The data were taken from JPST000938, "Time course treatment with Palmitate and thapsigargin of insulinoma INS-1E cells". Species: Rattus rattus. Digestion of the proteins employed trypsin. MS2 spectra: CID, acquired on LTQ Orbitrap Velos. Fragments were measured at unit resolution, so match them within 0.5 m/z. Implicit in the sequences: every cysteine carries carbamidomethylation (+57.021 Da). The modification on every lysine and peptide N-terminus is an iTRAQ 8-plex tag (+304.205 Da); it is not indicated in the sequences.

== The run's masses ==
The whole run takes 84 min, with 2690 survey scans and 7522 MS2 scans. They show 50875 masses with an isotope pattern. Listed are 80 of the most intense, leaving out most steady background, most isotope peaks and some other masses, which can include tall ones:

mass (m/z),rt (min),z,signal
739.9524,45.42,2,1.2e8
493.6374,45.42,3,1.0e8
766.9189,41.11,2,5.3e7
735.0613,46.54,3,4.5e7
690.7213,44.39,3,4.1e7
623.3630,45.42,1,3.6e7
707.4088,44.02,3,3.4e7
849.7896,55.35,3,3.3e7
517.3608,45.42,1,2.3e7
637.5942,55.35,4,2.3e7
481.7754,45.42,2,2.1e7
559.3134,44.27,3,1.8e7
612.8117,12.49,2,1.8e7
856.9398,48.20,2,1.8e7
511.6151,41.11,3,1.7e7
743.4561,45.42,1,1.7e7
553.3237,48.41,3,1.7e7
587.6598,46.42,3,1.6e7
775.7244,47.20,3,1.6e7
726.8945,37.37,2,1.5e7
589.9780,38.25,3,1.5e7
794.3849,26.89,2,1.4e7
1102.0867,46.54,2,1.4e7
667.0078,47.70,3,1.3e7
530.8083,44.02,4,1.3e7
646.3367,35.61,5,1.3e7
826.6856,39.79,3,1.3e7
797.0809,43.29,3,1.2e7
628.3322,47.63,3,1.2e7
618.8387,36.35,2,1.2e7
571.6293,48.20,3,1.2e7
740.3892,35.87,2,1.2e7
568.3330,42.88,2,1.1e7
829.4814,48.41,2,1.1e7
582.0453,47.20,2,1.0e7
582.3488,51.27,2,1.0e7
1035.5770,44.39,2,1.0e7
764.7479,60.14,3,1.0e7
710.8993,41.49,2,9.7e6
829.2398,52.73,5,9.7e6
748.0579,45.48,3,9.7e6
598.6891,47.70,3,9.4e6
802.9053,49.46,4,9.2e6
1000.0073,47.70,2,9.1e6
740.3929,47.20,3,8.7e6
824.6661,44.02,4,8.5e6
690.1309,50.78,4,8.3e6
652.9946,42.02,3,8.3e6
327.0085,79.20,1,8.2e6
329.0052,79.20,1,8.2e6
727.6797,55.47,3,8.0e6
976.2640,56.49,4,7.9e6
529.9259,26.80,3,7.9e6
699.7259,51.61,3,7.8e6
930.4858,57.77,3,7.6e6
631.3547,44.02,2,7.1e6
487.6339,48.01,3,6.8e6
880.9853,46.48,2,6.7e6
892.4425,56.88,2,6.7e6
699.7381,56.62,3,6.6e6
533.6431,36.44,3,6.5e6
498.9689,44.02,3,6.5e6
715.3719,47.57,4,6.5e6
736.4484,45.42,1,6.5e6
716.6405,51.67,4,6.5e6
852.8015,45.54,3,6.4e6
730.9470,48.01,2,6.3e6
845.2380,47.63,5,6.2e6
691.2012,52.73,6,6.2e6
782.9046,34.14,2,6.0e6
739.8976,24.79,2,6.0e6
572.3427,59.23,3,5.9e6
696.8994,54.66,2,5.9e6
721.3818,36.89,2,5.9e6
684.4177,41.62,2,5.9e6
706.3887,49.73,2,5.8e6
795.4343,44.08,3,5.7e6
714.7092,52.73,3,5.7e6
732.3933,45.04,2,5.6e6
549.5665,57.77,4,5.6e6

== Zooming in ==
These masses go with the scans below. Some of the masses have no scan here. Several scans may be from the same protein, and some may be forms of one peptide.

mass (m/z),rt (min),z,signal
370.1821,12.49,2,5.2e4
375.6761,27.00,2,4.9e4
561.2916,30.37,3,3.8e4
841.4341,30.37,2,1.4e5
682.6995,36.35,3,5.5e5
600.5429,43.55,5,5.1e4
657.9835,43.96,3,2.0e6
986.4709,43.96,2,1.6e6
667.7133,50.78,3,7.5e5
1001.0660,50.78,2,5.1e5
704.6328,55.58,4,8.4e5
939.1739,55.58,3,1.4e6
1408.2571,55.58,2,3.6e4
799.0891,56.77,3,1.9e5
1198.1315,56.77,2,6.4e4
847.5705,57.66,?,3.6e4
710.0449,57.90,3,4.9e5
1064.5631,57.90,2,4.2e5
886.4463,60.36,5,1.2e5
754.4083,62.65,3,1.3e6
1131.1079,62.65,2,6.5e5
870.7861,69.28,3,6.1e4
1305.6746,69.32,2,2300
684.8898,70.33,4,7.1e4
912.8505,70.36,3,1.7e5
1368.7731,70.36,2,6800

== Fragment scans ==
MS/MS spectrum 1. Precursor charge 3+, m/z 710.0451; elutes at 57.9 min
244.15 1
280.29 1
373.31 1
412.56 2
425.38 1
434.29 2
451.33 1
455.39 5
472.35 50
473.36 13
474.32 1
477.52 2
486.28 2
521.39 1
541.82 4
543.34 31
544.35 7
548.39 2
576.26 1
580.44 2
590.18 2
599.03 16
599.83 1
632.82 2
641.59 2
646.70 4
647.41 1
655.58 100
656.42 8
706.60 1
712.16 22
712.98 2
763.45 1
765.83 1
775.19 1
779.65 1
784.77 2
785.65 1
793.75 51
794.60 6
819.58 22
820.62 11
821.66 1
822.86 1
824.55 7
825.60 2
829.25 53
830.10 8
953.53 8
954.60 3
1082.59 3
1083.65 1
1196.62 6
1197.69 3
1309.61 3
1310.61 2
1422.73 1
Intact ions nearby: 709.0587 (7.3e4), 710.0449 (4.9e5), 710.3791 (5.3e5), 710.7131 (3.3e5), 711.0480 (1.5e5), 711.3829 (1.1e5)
Possible identities:
* ENYLEENLLYAPSLR, confident, 99%
Peak annotations: y4-NH3 455.39; y4 472.35; y4 iso1 473.36; b6 2+ 541.82; y5 543.34; y5 iso1 544.35; b7 2+ 599.03; b8 2+ 655.58; b9 2+ 712.16; b10 2+ 793.75; y7 819.58; y7 iso1 820.62; b4 824.55; b4 iso1 825.60; b11 2+ 829.25; b5 953.53; b5 iso1 954.60; b6 1082.59; b6 iso1 1083.65; b7 1196.62; b7 iso1 1197.69; b8 1309.61; b8 iso1 1310.61

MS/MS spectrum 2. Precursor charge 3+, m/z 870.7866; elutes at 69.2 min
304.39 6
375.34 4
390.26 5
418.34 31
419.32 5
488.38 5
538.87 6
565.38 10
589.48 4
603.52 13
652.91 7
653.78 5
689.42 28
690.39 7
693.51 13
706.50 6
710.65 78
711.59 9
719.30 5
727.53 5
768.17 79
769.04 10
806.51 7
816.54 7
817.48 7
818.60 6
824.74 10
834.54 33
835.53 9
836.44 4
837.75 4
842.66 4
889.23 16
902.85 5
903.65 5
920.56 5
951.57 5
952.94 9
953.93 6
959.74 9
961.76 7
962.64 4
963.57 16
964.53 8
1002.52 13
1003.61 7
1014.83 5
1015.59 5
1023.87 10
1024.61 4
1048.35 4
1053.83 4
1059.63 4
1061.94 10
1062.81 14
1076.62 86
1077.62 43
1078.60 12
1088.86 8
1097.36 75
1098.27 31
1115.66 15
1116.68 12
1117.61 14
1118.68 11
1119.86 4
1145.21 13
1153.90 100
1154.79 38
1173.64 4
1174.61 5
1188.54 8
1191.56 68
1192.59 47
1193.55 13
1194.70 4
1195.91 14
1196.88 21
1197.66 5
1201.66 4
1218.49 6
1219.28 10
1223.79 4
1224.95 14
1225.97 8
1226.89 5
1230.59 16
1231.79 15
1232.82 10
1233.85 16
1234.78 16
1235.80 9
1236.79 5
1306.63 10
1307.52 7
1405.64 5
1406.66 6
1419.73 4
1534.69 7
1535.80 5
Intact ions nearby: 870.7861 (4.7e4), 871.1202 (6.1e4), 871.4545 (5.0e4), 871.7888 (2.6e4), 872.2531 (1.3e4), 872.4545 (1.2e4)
Possible identities:
* LFQLNREVDDLEQW(diox)IAER, fairly confident, 90%
Peak annotations: y2 304.39; y3 375.34; a1 390.26; b1 418.34; b1 iso1 419.32; y4 488.38; b2 565.38; b7 2+ 603.52; b8 2+ 652.91; y5-NH3 689.42; y5-NH3 iso1 690.39; b3 693.51; y5 706.50; b9 2+ 710.65; b10 2+ or y12 2+ 768.17; b4 806.51; y6-NH3 817.48; b11 2+ 824.74; y6 834.54; y6 iso1 835.53; b12 2+ 889.23; b5 920.56; b13 2+ 952.94; y15 2+ 959.74; y7 963.57; y7 iso1 964.53; y16 2+ 1023.87; b14 2+ 1061.94; y8 1076.62; y8 iso1 1077.62; y17 2+ 1097.36; b16-H2O 2+ 1145.21; b16 2+ 1153.90; y9-H2O 1173.64; y9 1191.56; y9 iso1 1192.59; y10 1306.63; y10 iso1 1307.52; y11 1405.64; y11 iso1 1406.66; b9 1419.73

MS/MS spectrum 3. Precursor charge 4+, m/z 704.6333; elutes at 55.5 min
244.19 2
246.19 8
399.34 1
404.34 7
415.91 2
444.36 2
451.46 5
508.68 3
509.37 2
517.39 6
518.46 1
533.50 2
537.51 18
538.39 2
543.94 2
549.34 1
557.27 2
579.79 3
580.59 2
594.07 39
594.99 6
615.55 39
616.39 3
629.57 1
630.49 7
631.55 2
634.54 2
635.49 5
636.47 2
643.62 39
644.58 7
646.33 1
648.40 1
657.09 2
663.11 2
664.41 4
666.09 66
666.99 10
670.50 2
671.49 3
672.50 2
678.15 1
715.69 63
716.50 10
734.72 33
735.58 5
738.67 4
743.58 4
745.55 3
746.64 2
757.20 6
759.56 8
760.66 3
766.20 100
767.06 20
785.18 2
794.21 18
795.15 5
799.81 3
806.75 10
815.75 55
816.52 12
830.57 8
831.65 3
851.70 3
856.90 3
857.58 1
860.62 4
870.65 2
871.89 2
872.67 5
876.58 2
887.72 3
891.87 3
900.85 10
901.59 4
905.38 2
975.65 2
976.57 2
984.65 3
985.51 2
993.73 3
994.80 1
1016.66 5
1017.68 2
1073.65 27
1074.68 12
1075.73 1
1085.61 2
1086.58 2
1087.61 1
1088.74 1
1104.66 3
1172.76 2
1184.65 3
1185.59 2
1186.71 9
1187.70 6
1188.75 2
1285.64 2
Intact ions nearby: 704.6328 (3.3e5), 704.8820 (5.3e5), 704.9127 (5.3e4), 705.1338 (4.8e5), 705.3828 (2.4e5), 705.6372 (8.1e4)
Possible identities:
* VLLEAGEGLVTVTPTTGSDGRPDAR, confident, 99%
Peak annotations: y2 246.19; b1 404.34; b2 517.39; b2 iso1 518.46; b8 2+ 537.51; b9 2+ 594.07; y12 2+ 615.55; b3 630.49; b3 iso1 631.55; b10 2+ or y19 3+ 643.62; y13 2+ 666.09; y6 671.49; y6 iso1 672.50; y14 2+ 715.69; b12-H2O 2+ 734.72; b12 2+ 743.58; b4 759.56; b4 iso1 760.66; y15 2+ 766.20; b13 2+ 794.21; y16-H2O 2+ or y16-NH3 2+ 806.75; y16 2+ 815.75; b5 830.57; b5 iso1 831.65; y17 2+ 871.89; b6 887.72; y18 2+ 900.85; y20 2+ 993.73; b7 1016.66; b7 iso1 1017.68; b8 1073.65; b8 iso1 1074.68; b9 1186.71; b9 iso1 1187.70

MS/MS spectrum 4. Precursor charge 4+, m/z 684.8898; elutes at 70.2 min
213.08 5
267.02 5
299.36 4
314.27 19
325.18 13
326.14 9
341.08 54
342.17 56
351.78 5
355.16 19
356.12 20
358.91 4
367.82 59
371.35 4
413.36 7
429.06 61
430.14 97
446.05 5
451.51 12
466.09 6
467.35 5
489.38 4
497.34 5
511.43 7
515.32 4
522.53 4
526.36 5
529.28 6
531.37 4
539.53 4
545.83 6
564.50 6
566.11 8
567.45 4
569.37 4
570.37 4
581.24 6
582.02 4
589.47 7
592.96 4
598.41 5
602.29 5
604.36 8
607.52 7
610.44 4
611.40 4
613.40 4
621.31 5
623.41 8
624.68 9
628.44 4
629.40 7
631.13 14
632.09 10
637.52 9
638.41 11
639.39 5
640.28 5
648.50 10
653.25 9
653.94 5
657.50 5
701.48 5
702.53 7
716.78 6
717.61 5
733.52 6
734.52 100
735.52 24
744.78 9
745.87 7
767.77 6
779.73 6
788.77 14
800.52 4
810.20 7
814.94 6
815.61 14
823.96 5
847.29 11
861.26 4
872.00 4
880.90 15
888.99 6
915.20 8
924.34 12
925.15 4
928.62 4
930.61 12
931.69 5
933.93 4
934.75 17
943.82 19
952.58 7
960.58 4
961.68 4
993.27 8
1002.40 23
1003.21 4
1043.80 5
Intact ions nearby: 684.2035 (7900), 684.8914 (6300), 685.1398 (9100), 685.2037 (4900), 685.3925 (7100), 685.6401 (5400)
Possible identities:
* IGNILDLCTALSALSGVPADK, confident, 99%
Peak annotations: y4 2+ 367.82; y1 451.51; b3 589.47; y3 637.52; b4 702.53; y4 734.52; y4 iso1 735.52; b12 2+ 788.77; b5 815.61; b14 2+ 880.90; b15 2+ 924.34; b6 930.61; b6 iso1 931.69; b16-H2O 2+ 943.82; b17 2+ 1002.40; b7 1043.80

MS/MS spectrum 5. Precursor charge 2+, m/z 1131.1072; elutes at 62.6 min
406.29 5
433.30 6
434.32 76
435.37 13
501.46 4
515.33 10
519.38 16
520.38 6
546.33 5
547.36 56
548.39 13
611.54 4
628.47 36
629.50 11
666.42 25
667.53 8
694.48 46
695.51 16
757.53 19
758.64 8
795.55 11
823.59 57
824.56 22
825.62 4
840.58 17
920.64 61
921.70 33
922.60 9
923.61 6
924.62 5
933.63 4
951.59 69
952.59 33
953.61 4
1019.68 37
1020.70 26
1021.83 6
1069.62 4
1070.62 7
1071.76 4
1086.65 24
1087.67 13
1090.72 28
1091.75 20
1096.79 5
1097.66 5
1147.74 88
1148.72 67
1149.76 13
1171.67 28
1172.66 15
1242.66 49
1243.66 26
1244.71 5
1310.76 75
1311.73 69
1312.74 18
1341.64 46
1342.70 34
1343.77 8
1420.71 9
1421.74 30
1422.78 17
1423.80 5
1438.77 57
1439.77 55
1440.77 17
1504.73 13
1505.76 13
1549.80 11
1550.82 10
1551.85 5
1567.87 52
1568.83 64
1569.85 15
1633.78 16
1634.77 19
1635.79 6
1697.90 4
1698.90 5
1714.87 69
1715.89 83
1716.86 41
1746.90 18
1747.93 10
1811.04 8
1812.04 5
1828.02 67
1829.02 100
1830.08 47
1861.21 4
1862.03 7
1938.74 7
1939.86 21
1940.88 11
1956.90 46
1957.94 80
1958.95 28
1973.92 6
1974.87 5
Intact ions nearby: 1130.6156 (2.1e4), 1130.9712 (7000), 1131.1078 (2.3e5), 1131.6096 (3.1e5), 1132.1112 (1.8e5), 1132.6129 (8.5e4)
Possible identities:
* ELFEQYGAVYEINILR, confident, 99%
Peak annotations: a1 406.29; b1 434.32; b1 iso1 435.37; y8-H2O 2+ 501.46; y4 515.33; a2 519.38; b2 547.36; b2 iso1 548.39; y5-NH3 611.54; y5 628.47; y5 iso1 629.50; a3 666.42; b3 694.48; b3 iso1 695.51; y6 757.53; y6 iso1 758.64; a4 795.55; b4 823.59; b4 iso1 824.56; y7 920.64; y7 iso1 921.70; b5-H2O 933.63; b5 951.59; b5 iso1 952.59; y8 1019.68; y8 iso1 1020.70; a6 1086.65; y9 1090.72; y9 iso1 1091.75; y10 1147.74; y10 iso1 1148.72; b7 1171.67; b7 iso1 1172.66; b8 1242.66; b8 iso1 1243.66; y11 1310.76; y11 iso1 1311.73; b9 1341.64; b9 iso1 1342.70; y12 1438.77; y12 iso1 1439.77; b10 1504.73; b10 iso1 1505.76; y13-H2O 1549.80; y13 1567.87; b11 1633.78; b11 iso1 1634.77; y14-NH3 1697.90; y14-NH3 iso1 1698.90; y14 1714.87; y14 iso1 1715.89; b12 1746.90; b12 iso1 1747.93; y15-NH3 1811.04; y15-NH3 iso1 1812.04; y15 1828.02; b14 1973.92; b14 iso1 1974.87

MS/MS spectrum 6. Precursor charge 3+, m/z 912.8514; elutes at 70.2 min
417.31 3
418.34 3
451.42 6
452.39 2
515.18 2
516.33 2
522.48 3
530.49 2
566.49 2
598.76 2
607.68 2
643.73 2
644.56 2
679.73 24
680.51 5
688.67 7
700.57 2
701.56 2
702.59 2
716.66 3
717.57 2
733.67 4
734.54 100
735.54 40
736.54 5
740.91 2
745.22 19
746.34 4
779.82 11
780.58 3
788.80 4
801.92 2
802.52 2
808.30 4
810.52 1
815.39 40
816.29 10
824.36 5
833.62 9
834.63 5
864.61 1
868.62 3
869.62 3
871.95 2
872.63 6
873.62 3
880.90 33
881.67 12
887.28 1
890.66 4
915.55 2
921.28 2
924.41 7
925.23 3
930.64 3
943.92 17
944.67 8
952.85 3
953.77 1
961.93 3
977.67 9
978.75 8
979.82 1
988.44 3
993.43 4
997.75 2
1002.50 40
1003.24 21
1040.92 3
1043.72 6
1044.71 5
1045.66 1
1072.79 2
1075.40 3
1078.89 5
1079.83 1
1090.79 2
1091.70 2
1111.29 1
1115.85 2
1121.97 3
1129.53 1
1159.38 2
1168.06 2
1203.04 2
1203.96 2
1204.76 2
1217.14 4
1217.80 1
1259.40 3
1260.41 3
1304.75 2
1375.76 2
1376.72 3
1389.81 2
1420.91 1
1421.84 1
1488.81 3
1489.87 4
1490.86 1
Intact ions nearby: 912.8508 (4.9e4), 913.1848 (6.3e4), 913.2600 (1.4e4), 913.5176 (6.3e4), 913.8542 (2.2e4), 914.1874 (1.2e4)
Same neutral mass as scan 4, in a different charge state and at about the same time. The peaks in common include that scan's b4, b6, b7, b14 2+, b17 2+, y1 and y4.
Possible identities:
* IGNILDLCTALSALSGVPADK, confident, 99%
Peak annotations: y5 2+ 417.31; y1 451.42; y1 iso1 452.39; b10-H2O 2+ 679.73; b4 702.59; y4 734.54; y4 iso1 735.54; b11 2+ 745.22; b12-H2O 2+ 779.82; y5 833.62; y5 iso1 834.63; y6-H2O 872.63; b14 2+ 880.90; y6 890.66; b6 930.64; b16-H2O 2+ 943.92; y7 977.67; b17 2+ 1002.50; b7 1043.72; b7 iso1 1044.71; y8 1090.79; y8 iso1 1091.70; b10 1375.76

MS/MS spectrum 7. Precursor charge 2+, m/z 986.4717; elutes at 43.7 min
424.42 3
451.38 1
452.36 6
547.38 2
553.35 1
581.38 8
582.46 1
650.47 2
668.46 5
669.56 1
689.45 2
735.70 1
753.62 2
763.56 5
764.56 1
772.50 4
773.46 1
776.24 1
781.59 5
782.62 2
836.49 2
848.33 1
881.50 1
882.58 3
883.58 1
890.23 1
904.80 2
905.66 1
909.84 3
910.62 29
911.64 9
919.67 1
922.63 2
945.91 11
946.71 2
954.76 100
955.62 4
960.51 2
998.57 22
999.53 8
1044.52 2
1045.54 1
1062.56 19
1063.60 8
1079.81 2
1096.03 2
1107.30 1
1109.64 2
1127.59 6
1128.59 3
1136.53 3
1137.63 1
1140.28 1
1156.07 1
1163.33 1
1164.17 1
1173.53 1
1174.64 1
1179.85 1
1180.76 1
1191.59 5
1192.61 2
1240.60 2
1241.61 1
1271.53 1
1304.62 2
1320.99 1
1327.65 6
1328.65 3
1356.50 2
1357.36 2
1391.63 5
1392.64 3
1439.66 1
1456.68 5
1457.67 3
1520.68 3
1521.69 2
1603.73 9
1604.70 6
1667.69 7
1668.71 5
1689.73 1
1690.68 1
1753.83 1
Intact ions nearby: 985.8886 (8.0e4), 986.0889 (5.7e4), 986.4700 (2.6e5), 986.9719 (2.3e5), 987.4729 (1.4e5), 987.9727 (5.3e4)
Possible identities:
* FESLEPEM(ox)NNQASR, confident, 99%
Peak annotations: a1 424.42; b1 452.36; b2 581.38; b2 iso1 582.46; b3-H2O 650.47; b3 668.46; b3 iso1 669.56; y6 689.45; b4-H2O 763.56; b4-H2O iso1 764.56; b4 781.59; b4 iso1 782.62; a5 882.58; b5 910.62; b5 iso1 911.64; y9 1062.56; y9 iso1 1063.60; b7 1136.53; b7 iso1 1137.63; y10 1191.59; y10 iso1 1192.61; y12 1391.63; y12 iso1 1392.64; y13 1520.68; y13 iso1 1521.69

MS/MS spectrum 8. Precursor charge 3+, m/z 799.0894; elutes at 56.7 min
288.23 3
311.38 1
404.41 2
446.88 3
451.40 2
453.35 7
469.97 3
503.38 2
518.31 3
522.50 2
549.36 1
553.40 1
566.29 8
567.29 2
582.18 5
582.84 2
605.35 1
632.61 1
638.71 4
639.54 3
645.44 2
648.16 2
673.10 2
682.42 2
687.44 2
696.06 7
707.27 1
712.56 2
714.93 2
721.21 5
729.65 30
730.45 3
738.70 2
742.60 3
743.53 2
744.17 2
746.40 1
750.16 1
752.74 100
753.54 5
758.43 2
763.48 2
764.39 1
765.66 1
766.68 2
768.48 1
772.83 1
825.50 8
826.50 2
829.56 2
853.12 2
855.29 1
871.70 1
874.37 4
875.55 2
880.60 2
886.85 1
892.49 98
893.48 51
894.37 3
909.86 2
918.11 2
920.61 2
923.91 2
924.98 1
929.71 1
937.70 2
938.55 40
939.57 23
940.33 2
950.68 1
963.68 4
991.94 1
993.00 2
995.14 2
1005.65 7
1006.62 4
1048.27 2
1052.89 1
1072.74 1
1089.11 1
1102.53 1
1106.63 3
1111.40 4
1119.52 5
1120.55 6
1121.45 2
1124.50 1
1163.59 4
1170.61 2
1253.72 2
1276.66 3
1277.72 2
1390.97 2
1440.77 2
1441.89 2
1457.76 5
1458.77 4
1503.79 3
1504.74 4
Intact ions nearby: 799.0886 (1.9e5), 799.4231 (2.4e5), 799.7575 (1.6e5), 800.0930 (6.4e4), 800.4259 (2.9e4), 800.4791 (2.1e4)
Possible identities:
* TFAGSGIPAGINIPNYDDLR, confident, 99%
Peak annotations: y2 288.23; y7 2+ 446.88; y8 2+ 503.38; y4 518.31; y11 2+ 645.44; b12 2+ 696.06; y13 2+ 729.65; b13 2+ 752.74; b6 825.50; b6 iso1 826.50; y7-H2O 874.37; y7-H2O iso1 875.55; y7 892.49; y7 iso1 893.48; b7 938.55; y8 1005.65; y8 iso1 1006.62; b9 1106.63; y9 1119.52; b10 1163.59; b11 1276.66; b11 iso1 1277.72; y13 1457.76; y13 iso1 1458.77; b13 1503.79

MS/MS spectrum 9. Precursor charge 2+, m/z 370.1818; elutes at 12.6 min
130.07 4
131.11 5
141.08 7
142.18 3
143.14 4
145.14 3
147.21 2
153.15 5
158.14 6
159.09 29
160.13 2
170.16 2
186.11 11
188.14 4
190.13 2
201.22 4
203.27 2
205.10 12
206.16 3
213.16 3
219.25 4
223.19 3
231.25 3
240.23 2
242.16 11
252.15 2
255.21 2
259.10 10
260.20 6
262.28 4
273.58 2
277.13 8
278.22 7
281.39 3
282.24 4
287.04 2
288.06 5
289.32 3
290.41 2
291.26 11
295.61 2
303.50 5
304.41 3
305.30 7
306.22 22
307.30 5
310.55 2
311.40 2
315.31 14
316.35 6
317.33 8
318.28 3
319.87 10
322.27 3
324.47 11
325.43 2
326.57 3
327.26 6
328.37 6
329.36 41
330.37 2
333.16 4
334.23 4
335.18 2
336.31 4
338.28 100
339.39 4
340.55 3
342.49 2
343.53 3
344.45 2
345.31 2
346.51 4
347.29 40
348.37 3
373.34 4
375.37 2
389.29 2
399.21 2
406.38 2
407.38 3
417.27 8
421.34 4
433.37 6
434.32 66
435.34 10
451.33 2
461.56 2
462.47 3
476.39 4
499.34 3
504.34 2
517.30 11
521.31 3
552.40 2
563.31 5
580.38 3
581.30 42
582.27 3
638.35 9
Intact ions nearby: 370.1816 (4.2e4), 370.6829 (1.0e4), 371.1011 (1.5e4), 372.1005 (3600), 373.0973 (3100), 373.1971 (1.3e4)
Possible identities: no reliable match

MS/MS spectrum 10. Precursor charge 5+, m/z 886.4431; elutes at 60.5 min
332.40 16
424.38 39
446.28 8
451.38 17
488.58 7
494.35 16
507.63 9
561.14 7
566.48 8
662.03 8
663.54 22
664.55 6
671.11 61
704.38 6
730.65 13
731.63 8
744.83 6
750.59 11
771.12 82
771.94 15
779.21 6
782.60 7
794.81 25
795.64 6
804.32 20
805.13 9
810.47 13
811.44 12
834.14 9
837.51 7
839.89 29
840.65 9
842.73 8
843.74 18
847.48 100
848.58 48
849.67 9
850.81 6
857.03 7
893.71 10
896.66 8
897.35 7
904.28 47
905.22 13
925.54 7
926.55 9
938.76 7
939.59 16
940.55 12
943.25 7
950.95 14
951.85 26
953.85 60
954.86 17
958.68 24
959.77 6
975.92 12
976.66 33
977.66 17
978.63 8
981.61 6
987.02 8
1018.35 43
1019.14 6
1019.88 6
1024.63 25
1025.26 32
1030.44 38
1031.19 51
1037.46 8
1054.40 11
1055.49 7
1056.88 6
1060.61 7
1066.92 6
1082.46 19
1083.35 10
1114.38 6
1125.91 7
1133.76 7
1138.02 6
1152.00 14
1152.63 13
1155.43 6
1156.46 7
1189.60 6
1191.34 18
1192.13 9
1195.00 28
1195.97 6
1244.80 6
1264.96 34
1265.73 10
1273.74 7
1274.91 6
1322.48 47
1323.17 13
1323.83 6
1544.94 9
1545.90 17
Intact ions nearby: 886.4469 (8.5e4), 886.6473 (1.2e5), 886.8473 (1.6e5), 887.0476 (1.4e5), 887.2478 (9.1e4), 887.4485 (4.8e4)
Possible identities:
* LVLNRNPANYFAEVEQM(ox)AFDPSNM(ox)PPGIEPSPDK, confident, 99%
Peak annotations: y3 2+ 332.40; y5 2+ 424.38; y1 451.38; y2 566.48; y3 663.54; y3 iso1 664.55; y10 2+ 671.11; b10 2+ 730.65; y4 750.59; b11 2+ 804.32; b12 2+ 839.89; y5 847.48; y5 iso1 848.58; y14 2+ 893.71; b13 2+ 904.28; b14 2+ 953.85; y6-H2O 958.68; y6-H2O iso1 959.77; y6 976.66; y6 iso1 977.66; b15 2+ 1018.35; y16 2+ 1024.63; b16 2+ 1082.46; y18 2+ 1133.76; b18 2+ 1191.34; b19 2+ 1264.96; b20 2+ 1322.48; y10-NH3 1323.83; b24 2+ 1544.94

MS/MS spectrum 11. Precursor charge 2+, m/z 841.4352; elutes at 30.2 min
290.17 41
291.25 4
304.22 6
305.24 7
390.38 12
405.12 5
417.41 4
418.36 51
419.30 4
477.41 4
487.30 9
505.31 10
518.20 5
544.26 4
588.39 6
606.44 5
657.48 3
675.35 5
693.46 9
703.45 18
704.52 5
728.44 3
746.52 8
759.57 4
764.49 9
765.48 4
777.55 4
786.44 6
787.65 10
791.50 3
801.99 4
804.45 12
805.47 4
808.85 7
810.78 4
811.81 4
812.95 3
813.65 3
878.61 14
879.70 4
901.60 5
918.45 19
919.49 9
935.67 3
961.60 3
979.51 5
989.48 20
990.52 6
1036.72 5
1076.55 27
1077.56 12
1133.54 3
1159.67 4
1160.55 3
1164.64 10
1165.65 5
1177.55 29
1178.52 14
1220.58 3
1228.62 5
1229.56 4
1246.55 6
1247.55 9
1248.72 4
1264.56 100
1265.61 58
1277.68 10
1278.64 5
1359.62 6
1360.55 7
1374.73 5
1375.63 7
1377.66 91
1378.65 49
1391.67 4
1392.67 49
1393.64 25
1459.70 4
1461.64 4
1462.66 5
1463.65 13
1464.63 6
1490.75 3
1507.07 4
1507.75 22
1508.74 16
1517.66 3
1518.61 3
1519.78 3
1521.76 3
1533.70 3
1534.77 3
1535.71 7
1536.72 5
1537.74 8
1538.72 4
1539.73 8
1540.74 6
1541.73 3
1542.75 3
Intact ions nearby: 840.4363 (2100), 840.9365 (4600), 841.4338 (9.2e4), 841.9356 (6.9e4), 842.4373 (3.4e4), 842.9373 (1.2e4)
Possible identities:
* LSTSANTGQIDDR, confident, 99%
Peak annotations: y2 290.17; a1 390.38; y3 405.12; b1 418.36; b1 iso1 419.30; a2 477.41; b2-H2O 487.30; b2 505.31; y4 518.20; b3-H2O 588.39; b3 606.44; b4-H2O 675.35; b4 693.46; y6 703.45; y6 iso1 704.52; b5-H2O 746.52; b5 764.49; b5 iso1 765.48; y7-H2O 786.44; y7 804.45; y7 iso1 805.47; b6 878.61; b6 iso1 879.70; y8 918.45; y8 iso1 919.49; b7-H2O 961.60; b7 979.51; y9 989.48; y9 iso1 990.52; b8 1036.72; y10 1076.55; y10 iso1 1077.56; b9 1164.64; b9 iso1 1165.65; y11 1177.55; y11 iso1 1178.52; y12-H2O 1246.55; y12-NH3 1247.55; y12-NH3 iso1 1248.72; y12 1264.56; y12 iso1 1265.61; b10 1277.68; b10 iso1 1278.64; b11-H2O 1374.73; b11-NH3 1375.63; b11 1392.67; b11 iso1 1393.64; b12-NH3 1490.75; b12 1507.75; b12 iso1 1508.74

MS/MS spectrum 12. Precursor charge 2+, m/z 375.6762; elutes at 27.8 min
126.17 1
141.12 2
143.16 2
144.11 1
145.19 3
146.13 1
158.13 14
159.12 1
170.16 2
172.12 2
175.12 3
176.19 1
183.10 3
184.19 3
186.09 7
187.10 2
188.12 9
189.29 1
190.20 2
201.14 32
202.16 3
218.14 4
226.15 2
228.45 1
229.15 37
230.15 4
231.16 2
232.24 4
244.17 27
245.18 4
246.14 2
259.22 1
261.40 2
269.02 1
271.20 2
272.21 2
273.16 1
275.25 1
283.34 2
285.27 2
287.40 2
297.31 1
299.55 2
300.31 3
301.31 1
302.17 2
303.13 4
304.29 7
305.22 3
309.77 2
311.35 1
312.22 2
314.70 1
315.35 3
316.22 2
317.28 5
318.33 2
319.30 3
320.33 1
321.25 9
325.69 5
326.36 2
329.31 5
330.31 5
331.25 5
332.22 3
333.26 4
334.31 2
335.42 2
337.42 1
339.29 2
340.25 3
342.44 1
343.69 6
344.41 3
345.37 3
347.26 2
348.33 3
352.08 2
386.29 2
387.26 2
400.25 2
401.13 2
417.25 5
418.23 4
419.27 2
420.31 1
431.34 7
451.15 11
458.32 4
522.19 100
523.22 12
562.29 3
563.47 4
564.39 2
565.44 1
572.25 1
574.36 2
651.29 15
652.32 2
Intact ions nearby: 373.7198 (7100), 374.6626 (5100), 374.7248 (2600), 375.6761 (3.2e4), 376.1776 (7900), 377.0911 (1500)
Possible identities: no peptide assigned

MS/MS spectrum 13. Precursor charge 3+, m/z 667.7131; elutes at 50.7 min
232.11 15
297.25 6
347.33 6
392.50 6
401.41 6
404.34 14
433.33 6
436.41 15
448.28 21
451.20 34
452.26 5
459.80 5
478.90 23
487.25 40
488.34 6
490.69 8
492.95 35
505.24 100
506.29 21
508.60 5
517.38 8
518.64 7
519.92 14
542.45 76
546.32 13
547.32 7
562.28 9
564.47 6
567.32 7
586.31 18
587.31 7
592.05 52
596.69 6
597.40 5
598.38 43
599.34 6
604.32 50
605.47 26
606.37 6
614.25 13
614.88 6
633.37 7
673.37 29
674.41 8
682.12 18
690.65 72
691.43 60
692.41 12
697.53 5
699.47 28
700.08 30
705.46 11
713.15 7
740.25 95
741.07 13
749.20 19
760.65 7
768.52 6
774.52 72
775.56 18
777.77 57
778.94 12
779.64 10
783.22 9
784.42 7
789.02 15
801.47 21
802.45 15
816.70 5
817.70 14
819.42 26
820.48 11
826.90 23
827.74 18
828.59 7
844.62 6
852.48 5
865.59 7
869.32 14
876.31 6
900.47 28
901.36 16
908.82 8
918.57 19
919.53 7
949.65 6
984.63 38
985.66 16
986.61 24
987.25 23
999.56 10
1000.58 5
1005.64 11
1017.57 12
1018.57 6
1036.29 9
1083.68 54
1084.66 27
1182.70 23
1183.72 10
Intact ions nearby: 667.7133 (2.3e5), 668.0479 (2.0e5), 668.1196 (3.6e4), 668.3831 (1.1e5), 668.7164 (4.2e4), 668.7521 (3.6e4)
Possible identities:
* VLEQPIVVQSVGTDGR, confident, 99%
Peak annotations: y2 232.11; y3 347.33; b1 404.34; y4 448.28; y9 2+ 459.80; y5-H2O 487.25; y5-H2O iso1 488.34; b6 2+ 492.95; y5 505.24; y5 iso1 506.29; b2 517.38; b7 2+ 542.45; y6-H2O 586.31; b8 2+ 592.05; y6 604.32; y6 iso1 605.47; y12 2+ 614.25; y7-H2O 673.37; y7-H2O iso1 674.41; b10-H2O 2+ 690.65; b10 2+ 699.47; b11-H2O 2+ 740.25; b11 2+ 749.20; b12-H2O 2+ 768.52; b4 774.52; b4 iso1 775.56; b12 2+ 777.77; y8 819.42; y8 iso1 820.48; y9-H2O 900.47; y9-H2O iso1 901.36; y9 918.57; y9 iso1 919.53; b6 984.63; b6 iso1 985.66; y10-H2O 999.56; y10-H2O iso1 1000.58; y10 1017.57; y10 iso1 1018.57; b7 1083.68; b7 iso1 1084.66; b8 1182.70; b8 iso1 1183.72

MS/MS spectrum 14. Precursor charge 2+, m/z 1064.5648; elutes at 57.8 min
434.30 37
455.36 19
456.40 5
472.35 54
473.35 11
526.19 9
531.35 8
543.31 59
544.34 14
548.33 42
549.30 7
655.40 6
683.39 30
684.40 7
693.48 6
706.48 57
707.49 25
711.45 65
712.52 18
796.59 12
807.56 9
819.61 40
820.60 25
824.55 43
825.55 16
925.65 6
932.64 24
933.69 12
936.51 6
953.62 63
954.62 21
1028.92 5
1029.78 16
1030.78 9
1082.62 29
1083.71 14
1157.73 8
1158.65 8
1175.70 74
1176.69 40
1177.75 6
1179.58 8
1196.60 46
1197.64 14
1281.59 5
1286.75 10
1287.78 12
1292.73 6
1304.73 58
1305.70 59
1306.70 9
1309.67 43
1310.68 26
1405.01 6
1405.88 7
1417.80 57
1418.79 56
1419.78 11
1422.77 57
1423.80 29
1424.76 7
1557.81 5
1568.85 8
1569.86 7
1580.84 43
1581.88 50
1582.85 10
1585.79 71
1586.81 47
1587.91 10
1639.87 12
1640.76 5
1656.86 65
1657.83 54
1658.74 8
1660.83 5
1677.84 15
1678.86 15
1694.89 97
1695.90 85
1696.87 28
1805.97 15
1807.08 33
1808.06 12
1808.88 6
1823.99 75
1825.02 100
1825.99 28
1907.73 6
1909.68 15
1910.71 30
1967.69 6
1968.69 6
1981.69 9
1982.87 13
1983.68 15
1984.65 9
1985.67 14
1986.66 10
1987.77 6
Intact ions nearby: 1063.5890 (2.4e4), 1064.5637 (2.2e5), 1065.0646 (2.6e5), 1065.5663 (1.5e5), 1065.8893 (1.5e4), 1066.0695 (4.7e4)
The same neutral mass as scan 1, in a different charge state and at about the same time. The peaks in common include scan 1's b4, b5, b6, b7, b8, y4, y5 and y7.
Possible identities:
* ENYLEENLLYAPSLR, confident, 99%
Peak annotations: b1 434.30; y4-NH3 455.36; y4-NH3 iso1 456.40; y4 472.35; y4 iso1 473.35; b2-NH3 531.35; y5 543.31; y5 iso1 544.34; b2 548.33; b2 iso1 549.30; a3 683.39; b3-H2O 693.48; y6 706.48; y6 iso1 707.49; b3 711.45; b3 iso1 712.52; b4-NH3 807.56; y7 819.61; y7 iso1 820.60; b4 824.55; b4 iso1 825.55; a5 925.65; y8 932.64; y8 iso1 933.69; b5-NH3 936.51; b5 953.62; b5 iso1 954.62; b6 1082.62; b6 iso1 1083.71; y10-H2O 1157.73; y10 1175.70; y10 iso1 1176.69; b7-NH3 1179.58; b7 1196.60; b7 iso1 1197.64; a8 1281.59; y11-H2O 1286.75; y11-NH3 1287.78; b8-NH3 1292.73; y11 1304.73; y11 iso1 1305.70; b8 1309.67; b8 iso1 1310.68; b9-NH3 1405.88; y12 1417.80; y12 iso1 1418.79; b9 1422.77; b9 iso1 1423.80; a10 1557.81; b10-NH3 1568.85; b10-NH3 iso1 1569.86; y13 1580.84; y13 iso1 1581.88; b10 1585.79; b10 iso1 1586.81; b11-NH3 1639.87; b11-NH3 iso1 1640.76; b11 1656.86; b11 iso1 1657.83; y14-NH3 1677.84; y14-NH3 iso1 1678.86; y14 1694.89; y14 iso1 1695.90

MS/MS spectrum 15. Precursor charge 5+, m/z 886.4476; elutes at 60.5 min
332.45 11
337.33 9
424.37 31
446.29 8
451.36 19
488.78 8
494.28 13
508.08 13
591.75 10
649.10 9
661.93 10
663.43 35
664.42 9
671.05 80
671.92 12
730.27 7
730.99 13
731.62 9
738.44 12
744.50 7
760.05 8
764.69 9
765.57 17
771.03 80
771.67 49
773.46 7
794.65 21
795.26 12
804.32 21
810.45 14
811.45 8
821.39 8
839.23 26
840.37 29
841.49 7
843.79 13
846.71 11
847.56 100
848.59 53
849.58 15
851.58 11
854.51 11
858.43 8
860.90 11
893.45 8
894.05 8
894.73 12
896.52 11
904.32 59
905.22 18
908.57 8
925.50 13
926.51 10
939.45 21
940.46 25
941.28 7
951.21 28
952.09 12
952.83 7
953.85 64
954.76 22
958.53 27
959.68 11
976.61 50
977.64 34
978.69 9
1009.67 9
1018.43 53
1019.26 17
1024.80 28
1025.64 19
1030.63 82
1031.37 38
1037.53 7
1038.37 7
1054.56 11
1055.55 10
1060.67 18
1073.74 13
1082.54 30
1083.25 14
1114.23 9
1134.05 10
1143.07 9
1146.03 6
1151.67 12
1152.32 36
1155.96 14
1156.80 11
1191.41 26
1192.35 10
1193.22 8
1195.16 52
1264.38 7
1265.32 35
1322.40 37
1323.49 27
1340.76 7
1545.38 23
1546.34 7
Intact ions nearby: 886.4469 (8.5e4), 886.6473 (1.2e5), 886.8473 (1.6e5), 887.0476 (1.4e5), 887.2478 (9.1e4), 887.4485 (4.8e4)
The same precursor as scan 10 and at about the same time. Shared peaks include that scan's y1, y3, y3 2+, y5, y5 2+, y6, y10 2+ and y16 2+.
Possible identities:
* LVLNRNPANYFAEVEQM(ox)AFDPSNM(ox)PPGIEPSPDK, confident, 99%
Peak annotations: y3 2+ 332.45; y5 2+ 424.37; y1 451.36; y6 2+ 488.78; b6 2+ 508.08; b9 2+ 649.10; y3 663.43; y3 iso1 664.42; y10 2+ 671.05; b11 2+ 804.32; y5 847.56; y5 iso1 848.59; b13 2+ 904.32; y15 2+ 951.21; b14 2+ 953.85; y6-H2O 958.53; y6-H2O iso1 959.68; y6 976.61; y6 iso1 977.64; b15 2+ 1018.43; y16 2+ 1024.80; b16 2+ 1082.54; b17 2+ 1155.96; b18 2+ 1191.41; b20 2+ 1322.40; y10 1340.76

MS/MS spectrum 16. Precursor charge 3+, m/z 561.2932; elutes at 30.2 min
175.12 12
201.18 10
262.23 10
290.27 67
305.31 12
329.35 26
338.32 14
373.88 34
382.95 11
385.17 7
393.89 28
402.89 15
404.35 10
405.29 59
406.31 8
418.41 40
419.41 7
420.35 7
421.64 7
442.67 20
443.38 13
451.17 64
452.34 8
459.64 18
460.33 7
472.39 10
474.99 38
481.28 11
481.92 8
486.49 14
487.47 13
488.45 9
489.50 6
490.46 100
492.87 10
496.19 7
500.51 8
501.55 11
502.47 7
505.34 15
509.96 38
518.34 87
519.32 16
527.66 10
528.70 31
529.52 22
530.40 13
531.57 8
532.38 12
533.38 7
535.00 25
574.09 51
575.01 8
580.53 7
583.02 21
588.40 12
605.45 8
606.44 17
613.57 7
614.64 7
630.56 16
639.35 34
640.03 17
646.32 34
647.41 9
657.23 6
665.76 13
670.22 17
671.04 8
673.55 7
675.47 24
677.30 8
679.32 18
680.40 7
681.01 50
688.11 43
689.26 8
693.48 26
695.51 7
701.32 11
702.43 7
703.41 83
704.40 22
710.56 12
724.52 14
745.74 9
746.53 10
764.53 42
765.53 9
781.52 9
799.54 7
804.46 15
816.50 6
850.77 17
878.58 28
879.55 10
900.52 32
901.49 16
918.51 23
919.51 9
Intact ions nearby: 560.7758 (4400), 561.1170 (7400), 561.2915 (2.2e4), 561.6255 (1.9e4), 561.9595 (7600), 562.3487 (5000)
The same neutral mass as scan 11, at another charge and at about the same time. Shared peaks include that scan's b5, b6, y2, y3, y4, y6, y7 and y8.
Possible identities:
* LSTSANTGQIDDR, confident, 99%
Peak annotations: y1 175.12; y2 290.27; y7 2+ 402.89; y3 405.29; y3 iso1 406.31; b1 418.41; b1 iso1 419.41; b7 2+ 490.46; b2 505.34; b8-H2O 2+ 509.96; y4 518.34; y4 iso1 519.32; b9-H2O 2+ 574.09; b9 2+ 583.02; b3-H2O 588.40; b3 606.44; b10 2+ 639.35; y5 646.32; y5 iso1 647.41; b4-H2O 675.47; b11-H2O 2+ 688.11; b4 693.48; y6 703.41; y6 iso1 704.40; b5-H2O 746.53; b5 764.53; b5 iso1 765.53; y7 804.46; b6 878.58; b6 iso1 879.55; y8 918.51; y8 iso1 919.51

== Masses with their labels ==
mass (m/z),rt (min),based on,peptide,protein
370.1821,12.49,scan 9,no label,-
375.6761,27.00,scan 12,no label,-
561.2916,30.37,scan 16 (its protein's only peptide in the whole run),LSTSANTGQIDDR,Slc41a3 (rests on one peptide)
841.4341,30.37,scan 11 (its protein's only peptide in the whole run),LSTSANTGQIDDR,Slc41a3 (rests on one peptide)
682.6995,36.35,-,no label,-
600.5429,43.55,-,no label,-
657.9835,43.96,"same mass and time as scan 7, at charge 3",FESLEPEM(ox)NNQASR,Sptbn1
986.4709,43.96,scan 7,FESLEPEM(ox)NNQASR,Sptbn1
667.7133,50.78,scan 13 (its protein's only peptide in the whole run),VLEQPIVVQSVGTDGR,Mrpl37 (rests on one peptide)
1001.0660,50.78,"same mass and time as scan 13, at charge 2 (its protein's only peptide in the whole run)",VLEQPIVVQSVGTDGR,Mrpl37 (rests on one peptide)
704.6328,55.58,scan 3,VLLEAGEGLVTVTPTTGSDGRPDAR,Dpp3
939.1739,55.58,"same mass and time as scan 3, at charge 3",VLLEAGEGLVTVTPTTGSDGRPDAR,Dpp3
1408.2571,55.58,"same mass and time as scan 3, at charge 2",VLLEAGEGLVTVTPTTGSDGRPDAR,Dpp3
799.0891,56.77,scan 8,TFAGSGIPAGINIPNYDDLR,Dpp3
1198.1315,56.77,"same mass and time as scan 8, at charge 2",TFAGSGIPAGINIPNYDDLR,Dpp3
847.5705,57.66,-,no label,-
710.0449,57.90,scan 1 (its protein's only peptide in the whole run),ENYLEENLLYAPSLR,Dhx30 (rests on one peptide)
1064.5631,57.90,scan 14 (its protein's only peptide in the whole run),ENYLEENLLYAPSLR,Dhx30 (rests on one peptide)
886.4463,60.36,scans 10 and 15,LVLNRNPANYFAEVEQM(ox)AFDPSNM(ox)PPGIEPSPDK,Cat
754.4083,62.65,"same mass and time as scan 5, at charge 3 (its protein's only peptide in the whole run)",ELFEQYGAVYEINILR,Celf1 (rests on one peptide)
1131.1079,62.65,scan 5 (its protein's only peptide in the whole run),ELFEQYGAVYEINILR,Celf1 (rests on one peptide)
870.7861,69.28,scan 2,LFQLNREVDDLEQW(diox)IAER,Sptbn1
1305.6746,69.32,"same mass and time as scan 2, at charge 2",LFQLNREVDDLEQW(diox)IAER,Sptbn1
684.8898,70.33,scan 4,IGNILDLCTALSALSGVPADK,Usp15
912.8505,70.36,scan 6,IGNILDLCTALSALSGVPADK,Usp15
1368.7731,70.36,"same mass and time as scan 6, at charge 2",IGNILDLCTALSALSGVPADK,Usp15

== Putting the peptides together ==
- Scans 2 and 7: 2 peptides of Spectrin beta chain (Sptbn1, A6JQC5, Rattus norvegicus). These scans cover residues 891-904 and 1700-1717 of its 2363 residues.
- Scans 3 and 8: 2 peptides of Dipeptidyl peptidase 3 (Dpp3, O55096, Rattus norvegicus). These scans cover residues 380-399 and 578-602 of its 738 residues.